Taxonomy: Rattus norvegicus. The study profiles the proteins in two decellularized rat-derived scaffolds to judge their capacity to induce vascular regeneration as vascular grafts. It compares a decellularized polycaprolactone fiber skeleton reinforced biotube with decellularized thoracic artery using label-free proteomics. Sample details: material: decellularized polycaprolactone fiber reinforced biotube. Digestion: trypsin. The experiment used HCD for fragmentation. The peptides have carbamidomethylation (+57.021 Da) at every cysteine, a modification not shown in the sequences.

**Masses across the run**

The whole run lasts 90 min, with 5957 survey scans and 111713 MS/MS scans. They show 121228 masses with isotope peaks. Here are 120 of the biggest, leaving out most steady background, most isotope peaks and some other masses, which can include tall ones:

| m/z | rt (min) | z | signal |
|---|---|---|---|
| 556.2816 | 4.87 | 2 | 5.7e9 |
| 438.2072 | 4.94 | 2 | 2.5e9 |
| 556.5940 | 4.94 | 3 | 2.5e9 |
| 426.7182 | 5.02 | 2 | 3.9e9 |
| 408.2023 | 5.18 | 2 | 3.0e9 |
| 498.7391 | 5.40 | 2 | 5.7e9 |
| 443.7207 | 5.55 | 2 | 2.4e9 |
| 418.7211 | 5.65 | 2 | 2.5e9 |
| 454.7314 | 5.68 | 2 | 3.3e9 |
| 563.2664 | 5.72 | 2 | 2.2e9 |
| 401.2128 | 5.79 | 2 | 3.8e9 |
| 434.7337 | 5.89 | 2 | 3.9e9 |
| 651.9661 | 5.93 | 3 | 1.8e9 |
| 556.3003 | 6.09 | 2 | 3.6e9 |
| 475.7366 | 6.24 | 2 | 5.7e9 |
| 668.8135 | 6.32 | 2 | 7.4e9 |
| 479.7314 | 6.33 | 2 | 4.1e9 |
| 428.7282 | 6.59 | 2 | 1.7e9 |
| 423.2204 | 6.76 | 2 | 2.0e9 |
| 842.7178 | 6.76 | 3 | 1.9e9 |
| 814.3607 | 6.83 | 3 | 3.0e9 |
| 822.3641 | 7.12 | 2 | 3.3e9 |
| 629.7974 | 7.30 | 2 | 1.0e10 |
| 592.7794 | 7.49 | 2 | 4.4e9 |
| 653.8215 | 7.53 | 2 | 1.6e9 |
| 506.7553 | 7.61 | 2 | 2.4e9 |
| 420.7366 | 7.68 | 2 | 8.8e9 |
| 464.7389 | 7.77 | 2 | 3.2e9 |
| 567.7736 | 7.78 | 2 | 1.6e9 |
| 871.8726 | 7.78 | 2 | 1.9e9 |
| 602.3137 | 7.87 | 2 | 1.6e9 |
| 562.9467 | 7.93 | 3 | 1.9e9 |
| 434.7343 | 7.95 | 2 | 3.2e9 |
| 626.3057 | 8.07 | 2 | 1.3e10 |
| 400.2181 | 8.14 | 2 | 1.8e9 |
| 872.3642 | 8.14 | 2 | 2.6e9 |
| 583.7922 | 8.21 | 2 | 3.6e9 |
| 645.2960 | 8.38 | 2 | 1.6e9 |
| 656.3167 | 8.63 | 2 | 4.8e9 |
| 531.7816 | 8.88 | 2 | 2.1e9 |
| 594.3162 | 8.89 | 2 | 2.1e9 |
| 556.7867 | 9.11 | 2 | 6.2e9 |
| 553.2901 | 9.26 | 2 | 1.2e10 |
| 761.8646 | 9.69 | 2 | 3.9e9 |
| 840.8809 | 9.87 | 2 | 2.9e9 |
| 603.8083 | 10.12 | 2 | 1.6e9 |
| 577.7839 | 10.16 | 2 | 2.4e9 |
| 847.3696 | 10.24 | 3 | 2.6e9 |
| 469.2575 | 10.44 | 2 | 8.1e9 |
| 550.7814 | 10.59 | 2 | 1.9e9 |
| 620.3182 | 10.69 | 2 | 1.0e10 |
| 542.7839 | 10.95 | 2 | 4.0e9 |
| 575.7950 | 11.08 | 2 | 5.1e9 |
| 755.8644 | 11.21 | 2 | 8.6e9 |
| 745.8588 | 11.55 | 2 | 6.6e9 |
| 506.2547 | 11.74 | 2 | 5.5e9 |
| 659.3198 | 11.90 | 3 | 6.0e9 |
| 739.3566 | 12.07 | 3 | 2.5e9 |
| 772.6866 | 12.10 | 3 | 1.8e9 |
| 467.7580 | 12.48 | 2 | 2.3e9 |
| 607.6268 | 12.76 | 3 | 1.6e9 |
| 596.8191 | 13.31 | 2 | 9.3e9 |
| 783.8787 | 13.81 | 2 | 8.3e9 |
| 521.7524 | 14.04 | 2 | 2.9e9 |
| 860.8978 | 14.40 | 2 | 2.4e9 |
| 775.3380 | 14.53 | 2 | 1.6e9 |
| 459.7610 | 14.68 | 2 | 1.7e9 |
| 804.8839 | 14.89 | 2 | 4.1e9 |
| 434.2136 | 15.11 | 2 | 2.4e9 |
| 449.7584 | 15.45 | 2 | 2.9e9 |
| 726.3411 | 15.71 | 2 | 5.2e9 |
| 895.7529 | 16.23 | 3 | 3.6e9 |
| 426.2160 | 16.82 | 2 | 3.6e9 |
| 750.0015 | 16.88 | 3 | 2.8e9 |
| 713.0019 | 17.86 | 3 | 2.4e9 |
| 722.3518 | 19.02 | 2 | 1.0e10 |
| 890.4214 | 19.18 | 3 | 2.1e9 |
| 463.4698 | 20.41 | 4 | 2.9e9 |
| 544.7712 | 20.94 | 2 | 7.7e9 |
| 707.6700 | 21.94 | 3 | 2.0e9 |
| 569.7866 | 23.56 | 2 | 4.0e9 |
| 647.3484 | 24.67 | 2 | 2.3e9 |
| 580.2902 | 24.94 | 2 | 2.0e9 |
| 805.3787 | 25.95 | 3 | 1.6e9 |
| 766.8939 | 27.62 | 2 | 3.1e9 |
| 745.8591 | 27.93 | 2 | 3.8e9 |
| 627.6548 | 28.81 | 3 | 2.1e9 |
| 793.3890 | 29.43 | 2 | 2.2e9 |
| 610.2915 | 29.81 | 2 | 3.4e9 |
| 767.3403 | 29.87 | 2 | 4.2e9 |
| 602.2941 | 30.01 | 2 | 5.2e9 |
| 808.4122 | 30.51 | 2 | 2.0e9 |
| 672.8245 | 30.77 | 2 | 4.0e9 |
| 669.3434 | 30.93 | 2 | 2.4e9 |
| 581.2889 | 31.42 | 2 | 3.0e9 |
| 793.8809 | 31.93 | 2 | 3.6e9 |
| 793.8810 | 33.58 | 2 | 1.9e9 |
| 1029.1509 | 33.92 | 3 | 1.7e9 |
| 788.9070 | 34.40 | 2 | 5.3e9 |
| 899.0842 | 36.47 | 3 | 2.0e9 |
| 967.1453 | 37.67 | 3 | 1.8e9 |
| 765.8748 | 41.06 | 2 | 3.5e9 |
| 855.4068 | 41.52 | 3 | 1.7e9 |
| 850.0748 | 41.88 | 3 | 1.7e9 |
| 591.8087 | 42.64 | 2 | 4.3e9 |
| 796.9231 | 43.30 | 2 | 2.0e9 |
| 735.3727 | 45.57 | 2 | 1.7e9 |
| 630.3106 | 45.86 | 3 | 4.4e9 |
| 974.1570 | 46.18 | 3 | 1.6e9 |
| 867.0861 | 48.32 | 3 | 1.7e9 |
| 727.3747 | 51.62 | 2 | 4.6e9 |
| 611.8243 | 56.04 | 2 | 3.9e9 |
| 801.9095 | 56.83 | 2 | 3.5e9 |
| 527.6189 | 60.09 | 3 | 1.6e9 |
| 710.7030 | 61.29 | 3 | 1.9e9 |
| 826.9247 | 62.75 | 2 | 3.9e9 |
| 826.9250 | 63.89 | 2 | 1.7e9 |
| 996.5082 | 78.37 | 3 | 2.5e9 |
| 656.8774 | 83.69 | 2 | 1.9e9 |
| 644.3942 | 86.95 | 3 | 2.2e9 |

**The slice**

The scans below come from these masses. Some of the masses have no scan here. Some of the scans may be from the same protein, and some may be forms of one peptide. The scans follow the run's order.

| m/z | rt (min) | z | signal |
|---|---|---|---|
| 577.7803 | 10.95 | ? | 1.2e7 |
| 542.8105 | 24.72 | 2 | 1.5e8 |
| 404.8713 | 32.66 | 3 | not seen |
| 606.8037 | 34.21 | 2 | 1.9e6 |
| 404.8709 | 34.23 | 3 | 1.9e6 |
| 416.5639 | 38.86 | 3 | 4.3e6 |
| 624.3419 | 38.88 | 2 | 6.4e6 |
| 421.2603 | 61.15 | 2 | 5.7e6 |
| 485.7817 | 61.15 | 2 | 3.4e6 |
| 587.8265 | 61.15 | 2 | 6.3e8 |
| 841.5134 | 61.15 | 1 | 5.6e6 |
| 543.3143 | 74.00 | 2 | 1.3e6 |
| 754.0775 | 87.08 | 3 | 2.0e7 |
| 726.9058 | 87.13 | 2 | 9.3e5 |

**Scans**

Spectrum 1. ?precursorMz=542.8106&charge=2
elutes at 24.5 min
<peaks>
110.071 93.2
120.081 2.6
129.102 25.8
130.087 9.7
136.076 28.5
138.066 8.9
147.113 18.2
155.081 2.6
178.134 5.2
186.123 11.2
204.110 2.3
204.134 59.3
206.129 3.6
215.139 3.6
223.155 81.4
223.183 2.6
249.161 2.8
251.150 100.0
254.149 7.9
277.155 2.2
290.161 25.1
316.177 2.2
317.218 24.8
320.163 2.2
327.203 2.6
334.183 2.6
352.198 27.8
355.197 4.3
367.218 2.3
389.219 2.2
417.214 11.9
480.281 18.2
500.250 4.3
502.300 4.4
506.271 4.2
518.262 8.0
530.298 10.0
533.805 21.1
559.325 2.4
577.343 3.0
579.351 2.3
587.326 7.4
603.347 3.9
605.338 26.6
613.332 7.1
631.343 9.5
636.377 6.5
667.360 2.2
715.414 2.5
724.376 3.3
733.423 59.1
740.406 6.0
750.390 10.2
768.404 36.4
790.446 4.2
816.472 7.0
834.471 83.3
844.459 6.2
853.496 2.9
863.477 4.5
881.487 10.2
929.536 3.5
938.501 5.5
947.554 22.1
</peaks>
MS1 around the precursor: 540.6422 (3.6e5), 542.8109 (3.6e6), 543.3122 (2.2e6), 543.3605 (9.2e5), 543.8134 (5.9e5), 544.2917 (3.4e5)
Fragment ions: {"y1": 147.113, "y2": 204.134, "y3": 317.218, "y4": 480.281, "y5": 579.351, "y6": 636.377, "y7": 733.423, "y7 2+": 367.218, "y8": 834.471, "y9": 947.554, "b2": 251.150, "b3": 352.198, "b5": 506.271, "b6": 605.338, "b7": 768.404, "b8": 881.487, "b9": 938.501, "y1-H2O": 129.102, "y1-NH3": 130.087, "y2-H2O": 186.123, "y9-H2O": 929.536, "b3-H2O": 334.183, "b6-H2O": 587.326, "b7-H2O": 750.390, "b8-H2O": 863.477, "a2": 223.155, "a6": 577.343, "a7": 740.406, "a8": 853.496, "p-H2O 2+": 533.805, "internal PG": 155.081, "internal LT": 215.139, "internal YI-CO": 249.161, "internal PGV": 254.149, "internal YI": 277.155, "internal TPGV": 355.197, "internal PGVY": 417.214, "internal PGVYI": 530.298, "immonium H": 110.071, "immonium Y": 136.076}
Call: HLTPGVYIGK
Conf.: confident
Runners-up: n/a
Protein: Periostin (Postn, A0A8I6AHK0)

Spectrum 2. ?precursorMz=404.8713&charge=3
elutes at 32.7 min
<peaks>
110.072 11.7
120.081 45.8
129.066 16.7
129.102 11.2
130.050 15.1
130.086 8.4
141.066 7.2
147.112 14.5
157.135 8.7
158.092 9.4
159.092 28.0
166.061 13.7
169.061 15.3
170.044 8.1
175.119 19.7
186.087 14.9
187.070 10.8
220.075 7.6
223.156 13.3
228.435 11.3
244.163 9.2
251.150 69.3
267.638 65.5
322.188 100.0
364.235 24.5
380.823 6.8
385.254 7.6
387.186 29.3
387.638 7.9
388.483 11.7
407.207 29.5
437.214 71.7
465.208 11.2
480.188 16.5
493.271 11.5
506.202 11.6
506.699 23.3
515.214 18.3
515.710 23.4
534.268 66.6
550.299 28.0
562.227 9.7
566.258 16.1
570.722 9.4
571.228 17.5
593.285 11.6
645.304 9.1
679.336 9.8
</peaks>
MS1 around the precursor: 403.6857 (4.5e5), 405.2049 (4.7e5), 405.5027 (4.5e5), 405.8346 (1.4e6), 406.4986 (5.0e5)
Fragment ions: {"y1": 175.119, "y2": 322.188, "y3": 437.214, "y4": 534.268, "y4 2+": 267.638, "b2": 251.150, "b3": 364.235, "b5": 550.299, "b6": 679.336, "y1-NH3": 158.092, "y5-H2O": 645.304, "a2": 223.156, "internal EG-H2O": 169.061, "internal EG": 187.070, "immonium H": 110.072, "immonium F": 120.081}
Call: IHIEGEPDFR
Conf.: confident
Runners-up: n/a
Protein: Periostin (Postn, A0A8I6AHK0)

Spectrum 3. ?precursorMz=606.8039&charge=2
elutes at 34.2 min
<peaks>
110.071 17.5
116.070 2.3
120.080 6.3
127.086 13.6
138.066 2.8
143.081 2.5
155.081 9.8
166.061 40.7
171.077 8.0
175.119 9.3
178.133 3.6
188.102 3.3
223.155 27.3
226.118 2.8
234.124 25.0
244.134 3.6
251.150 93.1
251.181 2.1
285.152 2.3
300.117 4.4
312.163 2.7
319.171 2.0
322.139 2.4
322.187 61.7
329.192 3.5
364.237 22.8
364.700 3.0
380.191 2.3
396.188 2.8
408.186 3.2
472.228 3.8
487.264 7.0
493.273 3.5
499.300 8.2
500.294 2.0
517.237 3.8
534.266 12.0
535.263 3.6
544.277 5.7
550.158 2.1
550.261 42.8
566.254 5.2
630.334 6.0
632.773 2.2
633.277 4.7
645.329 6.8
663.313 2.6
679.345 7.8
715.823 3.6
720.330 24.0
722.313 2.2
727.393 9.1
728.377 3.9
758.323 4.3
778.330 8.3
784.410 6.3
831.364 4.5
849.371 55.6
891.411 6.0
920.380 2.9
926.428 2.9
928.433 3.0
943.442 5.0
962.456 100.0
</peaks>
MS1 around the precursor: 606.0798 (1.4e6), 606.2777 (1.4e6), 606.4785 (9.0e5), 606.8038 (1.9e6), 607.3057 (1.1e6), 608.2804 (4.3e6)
Same neutral mass as scan 2, at another charge, but 2 min later. The peaks in common include scan 2's b2, b3, b6, y1, y2 and y4.
Fragment ions: {"y1": 175.119, "y2": 322.187, "y4": 534.266, "y5": 663.313, "y6": 720.330, "y7": 849.371, "y8": 962.456, "y9 2+": 550.261, "b2": 251.150, "b3": 364.237, "b4": 493.273, "b6": 679.345, "b8": 891.411, "y4-NH3": 517.237, "y7-H2O": 831.364, "a2": 223.155, "internal HIE": 380.191, "immonium H": 110.071, "immonium F": 120.080}
Call: IHIEGEPDFR
Conf.: confident
Runners-up: n/a
Protein: Periostin (Postn, A0A8I6AHK0)

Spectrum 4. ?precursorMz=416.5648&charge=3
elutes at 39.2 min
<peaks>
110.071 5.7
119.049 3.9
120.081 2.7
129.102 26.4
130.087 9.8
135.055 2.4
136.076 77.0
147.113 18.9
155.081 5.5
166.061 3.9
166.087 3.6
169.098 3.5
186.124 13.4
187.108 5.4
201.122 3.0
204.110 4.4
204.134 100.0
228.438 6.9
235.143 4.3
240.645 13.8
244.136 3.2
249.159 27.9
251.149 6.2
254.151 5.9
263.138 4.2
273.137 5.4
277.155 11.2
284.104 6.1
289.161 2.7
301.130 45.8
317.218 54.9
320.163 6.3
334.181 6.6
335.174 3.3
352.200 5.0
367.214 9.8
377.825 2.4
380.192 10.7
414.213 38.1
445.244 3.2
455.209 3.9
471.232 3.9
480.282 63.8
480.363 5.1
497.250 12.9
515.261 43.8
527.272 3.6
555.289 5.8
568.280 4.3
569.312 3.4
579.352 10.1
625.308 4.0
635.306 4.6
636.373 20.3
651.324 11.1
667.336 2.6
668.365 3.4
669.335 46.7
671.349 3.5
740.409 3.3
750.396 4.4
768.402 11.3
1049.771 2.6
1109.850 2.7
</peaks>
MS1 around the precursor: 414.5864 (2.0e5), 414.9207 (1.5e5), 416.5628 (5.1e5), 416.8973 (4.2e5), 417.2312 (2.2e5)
Compared with scan 1, this peptide measures about 163.07 Da heavier. Shared peaks include that scan's y1, y2, y3, y4, y5, y6 and y7 2+. Moved by the same mass: scan 1's b2 to 414.213 (b3 here), b3 to 515.261 (b4 here), b5 to 669.335 (b6 here), b6 to 768.402 (b7 here).
Fragment ions: {"y1": 147.113, "y2": 204.134, "y3": 317.218, "y4": 480.282, "y4 2+": 240.645, "y5": 579.352, "y6": 636.373, "y7 2+": 367.214, "b2": 301.130, "b3": 414.213, "b4": 515.261, "b6": 669.335, "b6 2+": 335.174, "b7": 768.402, "y1-H2O": 129.102, "y1-NH3": 130.087, "y2-H2O": 186.124, "y2-NH3": 187.108, "b4-H2O": 497.250, "b6-H2O": 651.324, "b7-H2O": 750.396, "a2": 273.137, "a7": 740.409, "internal PG": 155.081, "internal VY-CO": 235.143, "internal YI-CO": 249.159, "internal HL": 251.149, "internal PGV": 254.151, "internal VY": 263.138, "internal YI": 277.155, "internal GVY": 320.163, "internal HLT": 352.200, "immonium H": 110.071, "immonium Y": 136.076}
Call: YHLTPGVYIGK
Conf.: confident
Runners-up: n/a
Protein: Periostin (Postn, A0A8I6AHK0)

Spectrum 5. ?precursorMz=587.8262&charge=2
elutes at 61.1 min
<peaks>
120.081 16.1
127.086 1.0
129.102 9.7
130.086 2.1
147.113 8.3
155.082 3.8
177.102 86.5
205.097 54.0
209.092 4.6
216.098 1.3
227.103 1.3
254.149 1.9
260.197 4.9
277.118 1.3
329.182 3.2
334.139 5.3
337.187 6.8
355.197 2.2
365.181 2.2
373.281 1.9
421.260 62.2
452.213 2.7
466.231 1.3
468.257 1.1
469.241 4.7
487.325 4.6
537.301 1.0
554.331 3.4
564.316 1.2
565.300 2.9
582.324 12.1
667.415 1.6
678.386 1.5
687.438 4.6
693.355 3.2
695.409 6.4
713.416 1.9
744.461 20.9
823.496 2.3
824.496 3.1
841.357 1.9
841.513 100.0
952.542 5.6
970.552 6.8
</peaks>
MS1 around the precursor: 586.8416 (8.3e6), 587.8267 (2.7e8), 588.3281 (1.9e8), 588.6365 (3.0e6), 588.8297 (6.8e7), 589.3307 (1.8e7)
Fragment ions: {"y1": 147.113, "y2": 260.197, "y3": 373.281, "y4": 487.325, "y6": 687.438, "y7": 744.461, "y8": 841.513, "y8 2+": 421.260, "y9": 970.552, "b2": 205.097, "b3": 334.139, "y1-H2O": 129.102, "y1-NH3": 130.086, "y8-H2O": 823.496, "y9-H2O": 952.542, "a2": 177.102, "internal PG-CO": 127.086, "internal PG": 155.082, "internal EP-H2O": 209.092, "internal TN": 216.098, "internal EP": 227.103, "internal PGV": 254.149, "internal FE": 277.118, "internal TNI": 329.182, "internal PGVT": 355.197, "internal PGVTN": 469.241, "internal PGVTNI": 582.324, "immonium F": 120.081}
Call: GFEPGVTNILK
Conf.: confident
Runners-up: n/a
Protein: Periostin (Postn, A0A8I6AHK0)

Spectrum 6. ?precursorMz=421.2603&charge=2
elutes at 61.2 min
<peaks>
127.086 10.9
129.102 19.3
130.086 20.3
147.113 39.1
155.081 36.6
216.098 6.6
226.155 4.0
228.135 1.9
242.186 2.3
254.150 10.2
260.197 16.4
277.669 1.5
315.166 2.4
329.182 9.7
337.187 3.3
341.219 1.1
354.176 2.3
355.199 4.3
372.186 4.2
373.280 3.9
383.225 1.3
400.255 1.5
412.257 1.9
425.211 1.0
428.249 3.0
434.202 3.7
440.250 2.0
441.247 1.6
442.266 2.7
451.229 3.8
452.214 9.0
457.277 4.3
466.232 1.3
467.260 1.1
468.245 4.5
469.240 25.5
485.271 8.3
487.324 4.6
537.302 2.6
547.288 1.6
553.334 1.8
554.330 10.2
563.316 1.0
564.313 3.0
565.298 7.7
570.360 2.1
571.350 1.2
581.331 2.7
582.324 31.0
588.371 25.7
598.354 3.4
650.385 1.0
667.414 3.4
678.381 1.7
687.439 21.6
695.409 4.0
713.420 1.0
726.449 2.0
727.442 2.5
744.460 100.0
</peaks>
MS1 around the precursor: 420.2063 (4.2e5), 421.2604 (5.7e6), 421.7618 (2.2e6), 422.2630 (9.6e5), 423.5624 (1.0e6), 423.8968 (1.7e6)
Relative to scan 5, this peptide measures about 333.13 Da lighter. The two peak together, so the shorter may have broken off the longer in the ion source. Shared peaks include that scan's y1, y2, y3, y4, y6 and y7.
Fragment ions: {"y1": 147.113, "y2": 260.197, "y3": 373.280, "y4": 487.324, "y5": 588.371, "y6": 687.439, "y7": 744.460, "b2": 155.081, "b3": 254.150, "b4": 355.199, "b5": 469.240, "b6": 582.324, "b7": 695.409, "y1-H2O": 129.102, "y1-NH3": 130.086, "y2-H2O": 242.186, "y5-H2O": 570.360, "y5-NH3": 571.350, "y7-H2O": 726.449, "b4-H2O": 337.187, "b5-H2O": 451.229, "b5-NH3": 452.214, "b6-H2O": 564.313, "b6-NH3": 565.298, "b7-NH3": 678.381, "a2": 127.086, "a3": 226.155, "a5": 441.247, "a6": 554.330, "a7": 667.414, "p-H2O 2+": 412.257, "internal TN": 216.098, "internal NI": 228.135, "internal VTN": 315.166, "internal TNI": 329.182, "internal NIL": 341.219, "internal GVTN": 372.186, "internal VTNI": 428.249, "internal TNIL": 442.266}
Call: PGVTNILK
Conf.: confident
Runners-up: n/a
Protein: Periostin (Postn, A0A8I6AHK0)

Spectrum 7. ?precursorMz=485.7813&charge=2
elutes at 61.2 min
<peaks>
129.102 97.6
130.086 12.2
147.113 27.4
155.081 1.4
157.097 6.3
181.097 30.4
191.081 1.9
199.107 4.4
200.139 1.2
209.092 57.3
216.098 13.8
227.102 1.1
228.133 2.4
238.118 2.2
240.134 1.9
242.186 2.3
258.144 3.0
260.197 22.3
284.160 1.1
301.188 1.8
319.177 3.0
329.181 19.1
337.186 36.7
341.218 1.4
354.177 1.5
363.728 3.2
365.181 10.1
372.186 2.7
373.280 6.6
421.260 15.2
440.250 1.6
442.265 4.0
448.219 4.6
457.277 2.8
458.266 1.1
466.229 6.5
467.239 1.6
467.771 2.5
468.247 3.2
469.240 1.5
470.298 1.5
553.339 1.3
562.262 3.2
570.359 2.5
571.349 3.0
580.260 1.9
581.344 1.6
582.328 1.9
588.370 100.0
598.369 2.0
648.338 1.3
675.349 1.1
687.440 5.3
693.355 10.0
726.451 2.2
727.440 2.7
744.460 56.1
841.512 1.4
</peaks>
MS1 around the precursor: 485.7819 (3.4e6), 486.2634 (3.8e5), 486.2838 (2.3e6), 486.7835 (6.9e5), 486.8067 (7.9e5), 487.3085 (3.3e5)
Compared with scan 6, this peptide measures about 129.04 Da heavier. The two peak together, so the shorter may have broken off the longer in the ion source. Recurring here: that scan's y1, y2, y3, y5, y6 and y7.
Fragment ions: {"y1": 147.113, "y2": 260.197, "y3": 373.280, "y5": 588.370, "y6": 687.440, "y7": 744.460, "y8": 841.512, "y8 2+": 421.260, "b2": 227.102, "y1-H2O": 129.102, "y1-NH3": 130.086, "y2-H2O": 242.186, "y4-NH3": 470.298, "y5-H2O": 570.359, "y5-NH3": 571.349, "y7-H2O": 726.451, "y7-NH3": 727.440, "y7-H2O 2+": 363.728, "b2-H2O": 209.092, "b4-H2O": 365.181, "b5-H2O": 466.229, "b7-H2O": 693.355, "a2": 199.107, "internal PG": 155.081, "internal GV": 157.097, "internal NI-CO": 200.139, "internal TN": 216.098, "internal NI": 228.133, "internal GVT-H2O": 240.134, "internal GVT": 258.144, "internal TNI": 329.181, "internal NIL": 341.218, "internal GVTN": 372.186, "internal TNIL": 442.265, "internal PGVTN": 469.240}
Call: EPGVTNILK
Conf.: confident
Runners-up: n/a
Protein: Periostin (Postn, A0A8I6AHK0)

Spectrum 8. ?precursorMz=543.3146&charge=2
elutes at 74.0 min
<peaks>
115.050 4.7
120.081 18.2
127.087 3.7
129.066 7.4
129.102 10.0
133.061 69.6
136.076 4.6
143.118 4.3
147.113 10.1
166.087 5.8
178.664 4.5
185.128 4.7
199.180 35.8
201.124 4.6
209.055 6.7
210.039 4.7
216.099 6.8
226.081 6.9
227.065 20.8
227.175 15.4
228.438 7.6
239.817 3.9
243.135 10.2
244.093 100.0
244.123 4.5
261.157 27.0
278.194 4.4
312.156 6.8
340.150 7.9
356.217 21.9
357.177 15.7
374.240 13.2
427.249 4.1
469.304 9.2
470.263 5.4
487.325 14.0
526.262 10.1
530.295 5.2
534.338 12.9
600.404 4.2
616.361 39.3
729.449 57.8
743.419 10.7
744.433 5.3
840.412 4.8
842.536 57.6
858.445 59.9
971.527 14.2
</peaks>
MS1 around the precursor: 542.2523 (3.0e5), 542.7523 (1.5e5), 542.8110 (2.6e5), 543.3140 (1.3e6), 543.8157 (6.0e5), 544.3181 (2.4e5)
Fragment ions: {"y1": 147.113, "y2": 261.157, "y3": 374.240, "y4": 487.325, "y5": 616.361, "y6": 729.449, "y7": 842.536, "b2": 244.093, "b3": 357.177, "b4": 470.263, "y1-H2O": 129.102, "b2-H2O": 226.081, "b2-NH3": 227.065, "b3-NH3": 340.150, "a2": 216.099, "internal LL-CO": 199.180, "internal LL": 227.175, "internal LE": 243.135, "internal LLE": 356.217, "internal LLEL": 469.304}
Call: DQLLELLNK
Conf.: confident
Runners-up: n/a
Protein: Periostin (Postn, A0A8I6AHK0)

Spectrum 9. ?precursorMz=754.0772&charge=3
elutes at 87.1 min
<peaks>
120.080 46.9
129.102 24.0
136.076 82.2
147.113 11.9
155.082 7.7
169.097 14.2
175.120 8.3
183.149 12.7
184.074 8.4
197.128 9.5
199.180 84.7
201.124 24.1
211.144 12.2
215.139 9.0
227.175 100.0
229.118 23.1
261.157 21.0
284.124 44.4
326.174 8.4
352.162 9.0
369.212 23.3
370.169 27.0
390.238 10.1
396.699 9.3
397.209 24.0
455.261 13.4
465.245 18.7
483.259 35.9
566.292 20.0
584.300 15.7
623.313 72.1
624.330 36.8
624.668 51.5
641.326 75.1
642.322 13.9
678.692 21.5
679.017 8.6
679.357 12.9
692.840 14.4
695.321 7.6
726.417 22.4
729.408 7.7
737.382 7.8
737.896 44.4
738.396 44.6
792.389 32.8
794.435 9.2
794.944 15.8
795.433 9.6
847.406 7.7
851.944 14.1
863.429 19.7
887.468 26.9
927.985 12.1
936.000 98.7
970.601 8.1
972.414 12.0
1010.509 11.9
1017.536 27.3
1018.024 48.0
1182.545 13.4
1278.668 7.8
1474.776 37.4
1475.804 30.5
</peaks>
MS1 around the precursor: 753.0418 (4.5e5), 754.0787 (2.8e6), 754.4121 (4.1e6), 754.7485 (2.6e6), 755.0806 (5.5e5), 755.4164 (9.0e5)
Fragment ions: {"y1": 147.113, "y2": 261.157, "y8": 970.601, "y11": 1278.668, "y13": 1474.776, "y13 2+": 737.896, "y14 2+": 794.435, "y15 2+": 851.944, "y16 2+": 887.468, "y17 2+": 936.000, "y17 3+": 624.330, "y18 2+": 1017.536, "y18 3+": 678.692, "b2": 227.175, "b3": 390.238, "y1-H2O": 129.102, "a2": 199.180, "internal PAD": 284.124, "internal PADI": 397.209, "immonium Y": 136.076, "y17 3+ isotope": 624.668, "y13 2+ isotope": 738.396}
Call: LLYPADIPVGNDQLLELLNK plus a sodium ion in place of a proton (+21.982 Da), site not determined
Conf.: probable
Runners-up: n/a
Protein: Periostin (Postn, A0A8I6AHK0)

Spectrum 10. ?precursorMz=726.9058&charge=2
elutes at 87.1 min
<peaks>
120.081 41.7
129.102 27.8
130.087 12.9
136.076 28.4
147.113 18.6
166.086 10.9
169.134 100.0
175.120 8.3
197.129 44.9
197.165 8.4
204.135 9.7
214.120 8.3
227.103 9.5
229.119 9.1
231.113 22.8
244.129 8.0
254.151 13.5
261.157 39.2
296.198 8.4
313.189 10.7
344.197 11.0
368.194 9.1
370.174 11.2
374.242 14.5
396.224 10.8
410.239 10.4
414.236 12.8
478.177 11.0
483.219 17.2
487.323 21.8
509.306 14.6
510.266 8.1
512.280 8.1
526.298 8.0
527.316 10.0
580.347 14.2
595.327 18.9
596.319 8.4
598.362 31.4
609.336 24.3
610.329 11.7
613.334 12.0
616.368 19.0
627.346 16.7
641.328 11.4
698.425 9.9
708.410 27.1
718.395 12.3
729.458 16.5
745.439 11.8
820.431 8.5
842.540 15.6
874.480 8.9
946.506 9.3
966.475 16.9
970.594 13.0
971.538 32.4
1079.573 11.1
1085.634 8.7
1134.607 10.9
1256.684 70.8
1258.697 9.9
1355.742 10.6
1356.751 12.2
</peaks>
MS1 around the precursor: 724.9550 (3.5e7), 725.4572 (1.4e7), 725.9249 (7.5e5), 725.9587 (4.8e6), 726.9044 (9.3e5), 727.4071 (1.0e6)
Against scan 8, this peptide measures about 367.18 Da heavier. Recurring here: scan 8's y1, y2, y3, y4, y5, y6 and y7.
Fragment ions: {"y1": 147.113, "y2": 261.157, "y3": 374.242, "y4": 487.323, "y5": 616.368, "y6": 729.458, "y7": 842.540, "y8": 970.594, "y9": 1085.634, "y11": 1256.684, "y12": 1355.742, "b2": 197.129, "b3": 254.151, "b4": 368.194, "b5": 483.219, "b9": 966.475, "b10": 1079.573, "y1-H2O": 129.102, "y1-NH3": 130.087, "y2-NH3": 244.129, "y5-H2O": 598.362, "b8-NH3": 820.431, "a2": 169.134, "p-NH3 2+": 718.395, "y12 isotope": 1356.751}
Call: PVGNDQLLELLNK
Conf.: confident
Runners-up: n/a
Protein: Periostin (Postn, A0A8I6AHK0)

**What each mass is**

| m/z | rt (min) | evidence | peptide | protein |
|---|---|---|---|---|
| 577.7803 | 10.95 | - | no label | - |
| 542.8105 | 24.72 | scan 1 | HLTPGVYIGK | Postn |
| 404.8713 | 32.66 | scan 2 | IHIEGEPDFR | Postn |
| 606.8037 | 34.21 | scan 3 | IHIEGEPDFR | Postn |
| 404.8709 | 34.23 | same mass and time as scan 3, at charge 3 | IHIEGEPDFR | Postn |
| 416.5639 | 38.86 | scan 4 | YHLTPGVYIGK | Postn |
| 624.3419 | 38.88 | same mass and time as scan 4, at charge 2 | YHLTPGVYIGK | Postn |
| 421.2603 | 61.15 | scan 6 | PGVTNILK | Postn |
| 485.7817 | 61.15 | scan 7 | EPGVTNILK | Postn |
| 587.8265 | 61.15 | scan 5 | GFEPGVTNILK | Postn |
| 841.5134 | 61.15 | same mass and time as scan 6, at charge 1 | PGVTNILK | Postn |
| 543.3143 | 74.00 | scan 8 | DQLLELLNK | Postn |
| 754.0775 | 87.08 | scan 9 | LLYPADIPVGNDQLLELLNK plus a sodium ion in place of a proton (+21.982 Da), site not determined | Postn |
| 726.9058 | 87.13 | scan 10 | PVGNDQLLELLNK | Postn |

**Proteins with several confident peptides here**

- Scans 1, 2, 3, 4, 5, 6, 7, 8, 9 and 10: 9 peptides of Periostin (Postn, A0A8I6AHK0). These scans cover residues 567-588, 629-648 and 705-714 of its 838 residues.